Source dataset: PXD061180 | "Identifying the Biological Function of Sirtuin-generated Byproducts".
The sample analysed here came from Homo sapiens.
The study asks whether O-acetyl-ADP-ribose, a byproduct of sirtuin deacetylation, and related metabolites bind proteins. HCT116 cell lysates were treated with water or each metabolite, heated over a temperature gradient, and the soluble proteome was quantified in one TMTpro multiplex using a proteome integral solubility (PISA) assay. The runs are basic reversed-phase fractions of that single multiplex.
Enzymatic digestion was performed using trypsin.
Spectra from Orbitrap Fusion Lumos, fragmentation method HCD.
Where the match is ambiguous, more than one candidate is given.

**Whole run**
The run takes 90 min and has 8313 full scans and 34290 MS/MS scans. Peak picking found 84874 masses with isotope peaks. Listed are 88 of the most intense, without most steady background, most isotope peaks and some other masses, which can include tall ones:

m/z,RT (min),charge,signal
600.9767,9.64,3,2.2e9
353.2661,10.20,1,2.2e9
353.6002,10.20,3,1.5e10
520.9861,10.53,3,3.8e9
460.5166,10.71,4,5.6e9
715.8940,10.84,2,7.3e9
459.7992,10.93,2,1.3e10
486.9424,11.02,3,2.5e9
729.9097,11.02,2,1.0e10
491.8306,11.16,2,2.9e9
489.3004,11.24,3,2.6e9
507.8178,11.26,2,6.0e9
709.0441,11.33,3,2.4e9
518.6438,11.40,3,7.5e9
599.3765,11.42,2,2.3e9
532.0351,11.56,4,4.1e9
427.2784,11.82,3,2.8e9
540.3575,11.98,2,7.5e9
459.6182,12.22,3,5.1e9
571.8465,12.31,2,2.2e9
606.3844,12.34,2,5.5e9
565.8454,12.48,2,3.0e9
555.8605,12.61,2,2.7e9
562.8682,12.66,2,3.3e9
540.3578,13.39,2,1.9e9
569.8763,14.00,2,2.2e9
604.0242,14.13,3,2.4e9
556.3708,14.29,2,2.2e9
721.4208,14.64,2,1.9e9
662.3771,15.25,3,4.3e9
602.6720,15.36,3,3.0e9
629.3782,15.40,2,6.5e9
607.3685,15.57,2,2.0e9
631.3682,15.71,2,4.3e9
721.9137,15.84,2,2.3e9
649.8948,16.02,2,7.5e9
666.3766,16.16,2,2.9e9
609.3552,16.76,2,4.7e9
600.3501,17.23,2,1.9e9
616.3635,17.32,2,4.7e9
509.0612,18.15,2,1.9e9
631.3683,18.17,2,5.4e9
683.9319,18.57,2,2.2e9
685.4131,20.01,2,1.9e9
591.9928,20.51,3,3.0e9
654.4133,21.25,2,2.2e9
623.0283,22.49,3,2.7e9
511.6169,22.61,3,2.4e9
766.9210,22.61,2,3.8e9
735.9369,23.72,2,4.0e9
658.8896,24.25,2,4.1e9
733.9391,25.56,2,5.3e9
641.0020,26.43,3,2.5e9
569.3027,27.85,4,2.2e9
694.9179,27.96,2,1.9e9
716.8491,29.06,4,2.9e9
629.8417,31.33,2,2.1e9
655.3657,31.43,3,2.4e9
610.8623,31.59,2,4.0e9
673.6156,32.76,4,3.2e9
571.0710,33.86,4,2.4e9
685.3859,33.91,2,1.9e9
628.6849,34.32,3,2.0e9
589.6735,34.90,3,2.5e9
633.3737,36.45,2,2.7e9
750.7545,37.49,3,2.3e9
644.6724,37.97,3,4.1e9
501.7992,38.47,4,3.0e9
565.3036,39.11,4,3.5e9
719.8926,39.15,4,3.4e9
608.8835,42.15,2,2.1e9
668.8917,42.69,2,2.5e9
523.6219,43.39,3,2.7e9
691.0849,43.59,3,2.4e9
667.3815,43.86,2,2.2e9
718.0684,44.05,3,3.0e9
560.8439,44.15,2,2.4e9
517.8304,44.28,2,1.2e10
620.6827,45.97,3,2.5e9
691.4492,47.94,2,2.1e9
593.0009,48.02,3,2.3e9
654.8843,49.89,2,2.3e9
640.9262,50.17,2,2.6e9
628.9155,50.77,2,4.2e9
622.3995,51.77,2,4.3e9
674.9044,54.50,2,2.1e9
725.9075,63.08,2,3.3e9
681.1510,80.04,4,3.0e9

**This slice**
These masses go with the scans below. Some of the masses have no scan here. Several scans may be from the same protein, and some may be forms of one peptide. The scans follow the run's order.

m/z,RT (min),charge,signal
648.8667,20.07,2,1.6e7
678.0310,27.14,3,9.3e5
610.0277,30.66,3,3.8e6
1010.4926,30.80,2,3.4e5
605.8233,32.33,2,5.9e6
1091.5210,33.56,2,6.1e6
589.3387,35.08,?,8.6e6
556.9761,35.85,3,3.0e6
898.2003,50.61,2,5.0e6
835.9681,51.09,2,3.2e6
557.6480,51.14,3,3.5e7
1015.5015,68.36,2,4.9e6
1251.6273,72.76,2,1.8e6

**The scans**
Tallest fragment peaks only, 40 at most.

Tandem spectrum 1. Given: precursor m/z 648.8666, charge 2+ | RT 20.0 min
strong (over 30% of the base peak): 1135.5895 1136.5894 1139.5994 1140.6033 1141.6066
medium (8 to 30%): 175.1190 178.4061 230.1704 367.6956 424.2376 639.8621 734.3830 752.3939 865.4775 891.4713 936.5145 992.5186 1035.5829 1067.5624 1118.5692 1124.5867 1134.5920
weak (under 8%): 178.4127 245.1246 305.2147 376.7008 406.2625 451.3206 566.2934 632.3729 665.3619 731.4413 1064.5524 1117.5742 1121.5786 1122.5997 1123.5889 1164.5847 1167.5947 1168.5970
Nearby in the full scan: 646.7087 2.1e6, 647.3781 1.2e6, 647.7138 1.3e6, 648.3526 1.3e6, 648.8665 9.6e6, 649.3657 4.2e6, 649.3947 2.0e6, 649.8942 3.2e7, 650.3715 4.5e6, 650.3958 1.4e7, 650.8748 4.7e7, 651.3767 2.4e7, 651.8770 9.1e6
ID: [TMTpro]-TC[Carbamidomethyl]VSLAVSR 99%
From: AP-2 complex subunit alpha-1 (AP2A1, O95782)
Labelled peaks:
mz,ion
175.1190,y1
245.1246,y2-NH3
305.2147,intact tag
406.2625,b1
566.2934,b2
632.3729,y6
639.8621,precursor-H2O^2+
665.3619,b3
731.4413,y7
734.3830,b4-H2O
752.3939,b4
865.4775,b5
891.4713,y8
936.5145,b6
1035.5829,b7

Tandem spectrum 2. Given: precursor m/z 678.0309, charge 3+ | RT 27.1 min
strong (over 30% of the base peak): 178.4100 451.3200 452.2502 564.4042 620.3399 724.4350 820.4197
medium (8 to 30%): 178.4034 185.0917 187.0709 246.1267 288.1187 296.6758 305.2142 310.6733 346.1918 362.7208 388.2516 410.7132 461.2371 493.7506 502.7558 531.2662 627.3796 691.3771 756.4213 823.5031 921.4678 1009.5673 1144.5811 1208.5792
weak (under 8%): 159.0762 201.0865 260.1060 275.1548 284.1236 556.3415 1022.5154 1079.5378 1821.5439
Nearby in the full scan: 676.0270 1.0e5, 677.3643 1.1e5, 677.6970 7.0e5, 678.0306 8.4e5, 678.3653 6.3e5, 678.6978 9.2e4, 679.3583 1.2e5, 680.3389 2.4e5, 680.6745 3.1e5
ID: [TMTpro]-M[Oxidation]PAAETTGEVC[Carbamidomethyl]LK[TMTpro] via the M+1 peak 99%
From: von Willebrand factor A domain-containing protein 5A (VWA5A, O00534)
Labelled peaks:
mz,ion
159.0762,int. TG
187.0709,int. GE
201.0865,int. AE
260.1060,int. VC[Carbamidomethyl]
288.1187,int. TGE
305.2142,intact tag
362.7208,y3^2+
451.3200,y1
452.2502,b1
556.3415,b3-CH4SO
564.4042,y2
620.3399,b3
627.3796,b4-CH4SO
691.3771,b4
724.4350,y3
756.4213,b5-CH4SO
820.4197,b5
823.5031,y4
921.4678,b6
1009.5673,y6
1022.5154,b7
1079.5378,b8
1144.5811,b9-CH4SO
1208.5792,b9

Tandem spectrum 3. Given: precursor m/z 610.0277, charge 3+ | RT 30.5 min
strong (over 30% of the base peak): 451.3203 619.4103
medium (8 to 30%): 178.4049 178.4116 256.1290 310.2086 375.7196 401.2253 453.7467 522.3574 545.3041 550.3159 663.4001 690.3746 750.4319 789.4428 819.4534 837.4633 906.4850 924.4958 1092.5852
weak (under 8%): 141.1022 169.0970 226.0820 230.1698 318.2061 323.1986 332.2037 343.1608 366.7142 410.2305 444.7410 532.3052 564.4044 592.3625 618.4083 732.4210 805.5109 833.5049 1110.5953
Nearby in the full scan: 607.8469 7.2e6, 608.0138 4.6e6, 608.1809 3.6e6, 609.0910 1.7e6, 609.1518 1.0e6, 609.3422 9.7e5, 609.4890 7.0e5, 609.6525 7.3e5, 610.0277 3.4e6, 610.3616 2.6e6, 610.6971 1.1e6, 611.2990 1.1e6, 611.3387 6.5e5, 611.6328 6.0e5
ID: [TMTpro]-TGSISSSVSVPAK[TMTpro] 99%
From: Zinc finger CCCH domain-containing protein 14 (ZC3H14, Q6PJT7)
Labelled peaks:
mz,ion
141.1022,int. PA-CO
169.0970,int. PA
310.2086,y3^2+
451.3203,y1
522.3574,y2
532.3052,b3-H2O
550.3159,b3
619.4103,y3
663.4001,b4
732.4210,b5-H2O
750.4319,b5
805.5109,y5
819.4534,b6-H2O
837.4633,b6
906.4850,b7-H2O
924.4958,b7
1092.5852,b9-H2O
1110.5953,b9

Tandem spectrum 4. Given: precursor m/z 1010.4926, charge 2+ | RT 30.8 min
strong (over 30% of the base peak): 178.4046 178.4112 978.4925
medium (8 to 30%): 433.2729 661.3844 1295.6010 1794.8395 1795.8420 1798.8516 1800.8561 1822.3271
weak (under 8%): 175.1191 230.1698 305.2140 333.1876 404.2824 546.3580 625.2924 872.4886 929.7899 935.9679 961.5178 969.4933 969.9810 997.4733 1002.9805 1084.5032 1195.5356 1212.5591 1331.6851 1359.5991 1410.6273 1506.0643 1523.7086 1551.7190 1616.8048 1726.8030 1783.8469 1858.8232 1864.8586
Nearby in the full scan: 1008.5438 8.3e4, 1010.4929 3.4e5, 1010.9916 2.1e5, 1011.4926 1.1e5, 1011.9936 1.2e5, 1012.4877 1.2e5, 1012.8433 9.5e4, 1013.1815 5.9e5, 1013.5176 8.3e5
ID: [TMTpro]-QLDM[Oxidation]QSSWVYETGR 99%
From: Zinc finger CCCH domain-containing protein 14 (ZC3H14, Q6PJT7)
Labelled peaks:
mz,ion
175.1191,y1
305.2140,intact tag
333.1876,y3
433.2729,b1
546.3580,b2
625.2924,y5
661.3844,b3
978.4925,precursor-CH4SO^2+
997.4733,y8
1084.5032,y9
1195.5356,y10-NH3
1212.5591,y10
1295.6010,y11-CH4SO
1331.6851,b9-CH4SO
1359.5991,y11
1410.6273,y12-CH4SO
1523.7086,y13-CH4SO

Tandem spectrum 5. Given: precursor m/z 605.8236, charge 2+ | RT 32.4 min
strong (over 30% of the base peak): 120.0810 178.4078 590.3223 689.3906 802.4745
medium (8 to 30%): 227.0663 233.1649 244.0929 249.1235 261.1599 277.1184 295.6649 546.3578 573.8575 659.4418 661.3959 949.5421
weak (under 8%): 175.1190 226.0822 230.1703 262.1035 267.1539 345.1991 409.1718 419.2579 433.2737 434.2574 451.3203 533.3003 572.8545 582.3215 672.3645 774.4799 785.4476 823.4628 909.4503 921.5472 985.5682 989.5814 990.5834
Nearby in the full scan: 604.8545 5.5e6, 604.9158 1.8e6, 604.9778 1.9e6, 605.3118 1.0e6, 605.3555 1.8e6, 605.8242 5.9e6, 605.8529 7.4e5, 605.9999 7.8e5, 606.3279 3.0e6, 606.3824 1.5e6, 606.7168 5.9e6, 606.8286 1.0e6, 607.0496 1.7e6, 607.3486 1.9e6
ID: [TMTpro]-NNGVLFEN 99%
From: AP-2 complex subunit alpha-1 (AP2A1, O95782) (or a close relative)
Labelled peaks:
mz,ion
120.0810,immonium F
233.1649,int. LF-CO
244.0929,y2-H2O
249.1235,int. FE-CO
261.1599,int. LF
262.1035,y2
277.1184,int. FE
409.1718,y3
419.2579,b1
533.3003,b2
590.3223,b3
661.3959,a4
672.3645,b4-NH3
689.3906,b4
774.4799,a5
785.4476,b5-NH3
802.4745,b5
921.5472,a6
949.5421,b6

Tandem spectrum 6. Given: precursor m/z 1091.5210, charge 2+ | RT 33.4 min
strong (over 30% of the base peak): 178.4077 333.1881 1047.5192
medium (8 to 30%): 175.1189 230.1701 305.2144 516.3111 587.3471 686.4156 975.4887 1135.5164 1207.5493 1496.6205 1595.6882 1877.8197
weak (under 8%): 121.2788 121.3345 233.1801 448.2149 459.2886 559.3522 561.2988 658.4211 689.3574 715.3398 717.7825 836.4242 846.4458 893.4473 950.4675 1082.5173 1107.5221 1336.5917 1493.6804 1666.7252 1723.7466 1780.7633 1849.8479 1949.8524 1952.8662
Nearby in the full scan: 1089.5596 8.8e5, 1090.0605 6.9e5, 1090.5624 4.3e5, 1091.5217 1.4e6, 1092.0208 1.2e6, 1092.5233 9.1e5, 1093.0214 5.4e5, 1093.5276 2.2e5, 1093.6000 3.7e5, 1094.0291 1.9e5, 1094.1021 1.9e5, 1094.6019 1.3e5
ID: [TMTpro]-PGGAVC[Carbamidomethyl]EC[Carbamidomethyl]PGGFQLDASR 99%
From: Latent-transforming growth factor beta-binding protein 3 (LTBP3, Q9NS15)
Labelled peaks:
mz,ion
175.1189,y1
305.2144,intact tag
333.1881,y3
448.2149,y4
459.2886,b2
516.3111,b3
559.3522,a4
561.2988,y5
587.3471,b4
658.4211,a5
686.4156,b5
689.3574,y6
836.4242,y7
846.4458,b6
893.4473,y8
950.4675,y9
975.4887,b7
1047.5192,y10
1082.5173,precursor-H2O^2+
1107.5221,a8
1135.5164,b8
1207.5493,y11
1336.5917,y12
1493.6804,b12
1496.6205,y13
1595.6882,y14
1666.7252,y15
1723.7466,y16
1780.7633,y17
1849.8479,b15

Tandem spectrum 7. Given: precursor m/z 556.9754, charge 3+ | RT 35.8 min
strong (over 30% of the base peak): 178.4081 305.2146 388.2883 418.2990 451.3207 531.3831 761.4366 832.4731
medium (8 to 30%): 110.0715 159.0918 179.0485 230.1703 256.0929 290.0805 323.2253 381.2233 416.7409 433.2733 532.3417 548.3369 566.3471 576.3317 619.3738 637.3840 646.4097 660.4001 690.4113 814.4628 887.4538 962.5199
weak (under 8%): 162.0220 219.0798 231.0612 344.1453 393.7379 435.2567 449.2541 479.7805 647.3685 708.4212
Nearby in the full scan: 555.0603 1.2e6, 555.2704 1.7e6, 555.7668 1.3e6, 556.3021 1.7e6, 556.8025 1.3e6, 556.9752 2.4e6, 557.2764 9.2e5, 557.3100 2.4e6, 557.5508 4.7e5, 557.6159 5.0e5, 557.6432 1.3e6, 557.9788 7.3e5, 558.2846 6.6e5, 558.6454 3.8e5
ID: not identified

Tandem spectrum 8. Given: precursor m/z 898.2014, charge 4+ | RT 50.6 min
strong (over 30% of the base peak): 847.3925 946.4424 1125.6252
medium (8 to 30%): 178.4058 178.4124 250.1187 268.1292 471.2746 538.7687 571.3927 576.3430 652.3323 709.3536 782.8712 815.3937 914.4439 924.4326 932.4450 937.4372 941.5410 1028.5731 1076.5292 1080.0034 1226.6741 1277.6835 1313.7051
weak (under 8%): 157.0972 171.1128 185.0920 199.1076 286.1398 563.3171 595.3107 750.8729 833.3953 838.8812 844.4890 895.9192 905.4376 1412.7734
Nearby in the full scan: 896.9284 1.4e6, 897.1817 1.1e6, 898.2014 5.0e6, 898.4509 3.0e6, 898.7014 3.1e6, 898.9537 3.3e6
ID: [TMTpro]-RDPSSNDINGGM[Oxidation]EPTPSTVSTPSPSADLLGLR via the M+1 peak 99%
From: AP-2 complex subunit alpha-1 (AP2A1, O95782)
Labelled peaks:
mz,ion
157.0972,int. PS-CO
171.1128,int. LG
185.0920,int. PS
199.1076,int. PT
268.1292,int. TPS-H2O
286.1398,int. TPS
471.2746,y9^2+
538.7687,b7^2+
563.3171,y11^2+
571.3927,y5
576.3430,b2
595.3107,b8^2+
652.3323,b9^2+
709.3536,b11^2+
782.8712,b12^2+
838.8812,b13-NH3^2+
844.4890,y8
847.3925,b13^2+
895.9192,b14^2+
937.4372,b15-H2O^2+
941.5410,y9
946.4424,b15^2+
1028.5731,y10
1076.5292,b7
1080.0034,b18-H2O^2+
1125.6252,y11
1226.6741,y12
1313.7051,y13
1412.7734,y14

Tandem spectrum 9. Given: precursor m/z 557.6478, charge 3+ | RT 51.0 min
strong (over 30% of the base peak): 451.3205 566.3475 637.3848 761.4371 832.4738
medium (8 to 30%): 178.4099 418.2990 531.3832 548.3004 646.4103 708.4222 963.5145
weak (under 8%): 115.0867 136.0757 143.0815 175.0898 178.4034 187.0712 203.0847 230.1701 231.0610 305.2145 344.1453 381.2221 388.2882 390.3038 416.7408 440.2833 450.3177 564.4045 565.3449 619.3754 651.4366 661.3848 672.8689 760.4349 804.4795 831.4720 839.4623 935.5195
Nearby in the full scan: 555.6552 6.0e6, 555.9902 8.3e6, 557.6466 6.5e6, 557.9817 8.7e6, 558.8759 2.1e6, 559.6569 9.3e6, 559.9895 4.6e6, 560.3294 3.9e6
ID: [TMTpro]-LLDDAMAADK[TMTpro] 99%
From: Glyoxalase domain-containing protein 4 (GLOD4, Q9HC38)
Labelled peaks:
mz,ion
115.0867,int. AA-CO
143.0815,int. AA
175.0898,int. AM-CO
187.0712,int. DA
203.0847,int. AM
231.0610,int. DD
305.2145,intact tag
344.1453,int. LDD
390.3038,a1
418.2990,b1
451.3205,y1
531.3832,b2
566.3475,y2
619.3754,y3-H2O
637.3848,y3
646.4103,b3
708.4222,y4
761.4371,b4
804.4795,a5
832.4738,b5
839.4623,y5
935.5195,a6
963.5145,b6

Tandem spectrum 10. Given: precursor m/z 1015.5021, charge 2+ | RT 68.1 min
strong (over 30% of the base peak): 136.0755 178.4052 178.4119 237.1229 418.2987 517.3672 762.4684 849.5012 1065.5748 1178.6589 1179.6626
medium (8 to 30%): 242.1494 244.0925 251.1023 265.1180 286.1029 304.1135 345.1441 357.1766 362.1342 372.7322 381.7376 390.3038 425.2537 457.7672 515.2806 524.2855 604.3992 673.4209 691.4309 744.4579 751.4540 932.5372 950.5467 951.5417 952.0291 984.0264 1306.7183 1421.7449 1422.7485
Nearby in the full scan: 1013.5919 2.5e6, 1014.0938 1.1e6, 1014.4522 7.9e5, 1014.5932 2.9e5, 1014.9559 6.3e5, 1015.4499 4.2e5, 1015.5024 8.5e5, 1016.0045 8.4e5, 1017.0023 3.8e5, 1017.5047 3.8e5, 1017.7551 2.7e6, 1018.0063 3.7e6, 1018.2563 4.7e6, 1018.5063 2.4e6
ID: [TMTpro]-IVSSASTDLQDYTYY 99%
From: AP-2 complex subunit alpha-1 (AP2A1, O95782)
Labelled peaks:
mz,ion
136.0755,immonium Y
237.1229,int. YT-CO
242.1494,int. LQ
244.0925,int. QD
265.1180,int. YT
286.1029,int. STD-H2O
304.1135,int. STD
345.1441,y2
357.1766,int. DLQ
390.3038,a1
418.2987,b1
517.3672,b2
604.3992,b3
673.4209,b4-H2O
691.4309,b4
744.4579,b5-H2O
762.4684,b5
849.5012,b6
932.5372,b7-H2O
950.5467,b7
951.5417,b7 isotope
1065.5748,b8
1178.6589,b9
1179.6626,b9 isotope
1306.7183,b10
1421.7449,b11
1422.7485,b11 isotope

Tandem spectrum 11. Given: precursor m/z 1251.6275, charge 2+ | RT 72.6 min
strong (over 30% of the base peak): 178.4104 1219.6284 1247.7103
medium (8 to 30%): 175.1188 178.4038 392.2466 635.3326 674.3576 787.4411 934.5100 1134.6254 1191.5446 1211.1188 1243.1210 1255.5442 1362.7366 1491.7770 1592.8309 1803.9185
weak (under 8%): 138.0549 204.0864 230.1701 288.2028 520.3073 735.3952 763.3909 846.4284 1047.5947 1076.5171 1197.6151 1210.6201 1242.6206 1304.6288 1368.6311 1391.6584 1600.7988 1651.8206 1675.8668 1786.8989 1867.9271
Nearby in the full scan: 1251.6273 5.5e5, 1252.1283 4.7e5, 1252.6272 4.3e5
ID: [TMTpro]-SQDQM[Oxidation]TEDLSLFLGNNTIR 99%
From: Zinc finger CCCH domain-containing protein 14 (ZC3H14, Q6PJT7)
Labelled peaks:
mz,ion
175.1188,y1
288.2028,y2
392.2466,b1
520.3073,b2
635.3326,b3
674.3576,y6
735.3952,a4
763.3909,b4
787.4411,y7
846.4284,b5-CH4SO
934.5100,y8
1047.5947,y9
1076.5171,b7-CH4SO
1134.6254,y10
1191.5446,b8-CH4SO
1219.6284,precursor-CH4SO^2+
1242.6206,precursor-H2O^2+
1243.1210,precursor-NH3^2+
1247.7103,y11
1255.5442,b8
1304.6288,b9-CH4SO
1362.7366,y12
1368.6311,b9
1391.6584,b10-CH4SO
1491.7770,y13
1592.8309,y14
1651.8206,b12-CH4SO
1675.8668,y15-CH4SO
1803.9185,y16-CH4SO
1867.9271,y16

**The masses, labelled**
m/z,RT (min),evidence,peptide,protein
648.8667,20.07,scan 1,[TMTpro]-TC[Carbamidomethyl]VSLAVSR,AP2A1
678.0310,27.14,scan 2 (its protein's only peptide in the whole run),[TMTpro]-M[Oxidation]PAAETTGEVC[Carbamidomethyl]LK[TMTpro] via the M+1 peak,VWA5A (rests on one peptide)
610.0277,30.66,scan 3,[TMTpro]-TGSISSSVSVPAK[TMTpro],ZC3H14
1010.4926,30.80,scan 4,[TMTpro]-QLDM[Oxidation]QSSWVYETGR,ZC3H14
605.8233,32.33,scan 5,[TMTpro]-NNGVLFEN,AP2A1 (or a close relative)
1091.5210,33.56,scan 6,[TMTpro]-PGGAVC[Carbamidomethyl]EC[Carbamidomethyl]PGGFQLDASR,LTBP3
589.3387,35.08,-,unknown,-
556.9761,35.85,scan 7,unknown,-
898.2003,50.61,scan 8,[TMTpro]-RDPSSNDINGGM[Oxidation]EPTPSTVSTPSPSADLLGLR via the M+1 peak,AP2A1
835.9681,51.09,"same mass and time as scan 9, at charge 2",[TMTpro]-LLDDAMAADK[TMTpro],GLOD4
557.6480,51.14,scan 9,[TMTpro]-LLDDAMAADK[TMTpro],GLOD4
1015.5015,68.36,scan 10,[TMTpro]-IVSSASTDLQDYTYY,AP2A1
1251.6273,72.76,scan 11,[TMTpro]-SQDQM[Oxidation]TEDLSLFLGNNTIR,ZC3H14

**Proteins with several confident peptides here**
- Scans 1, 5, 8 and 10: 4 peptides of AP-2 complex subunit alpha-1 (AP2A1, O95782). These scans cover residues 224-232, 236-250, 633-664 and 751-758 of its 977 residues. 1 of the peptides could also come from a close relative.
- Scans 3, 4 and 11: 3 peptides of Zinc finger CCCH domain-containing protein 14 (ZC3H14, Q6PJT7). These scans cover residues 43-61, 246-259 and 325-337 of its 736 residues.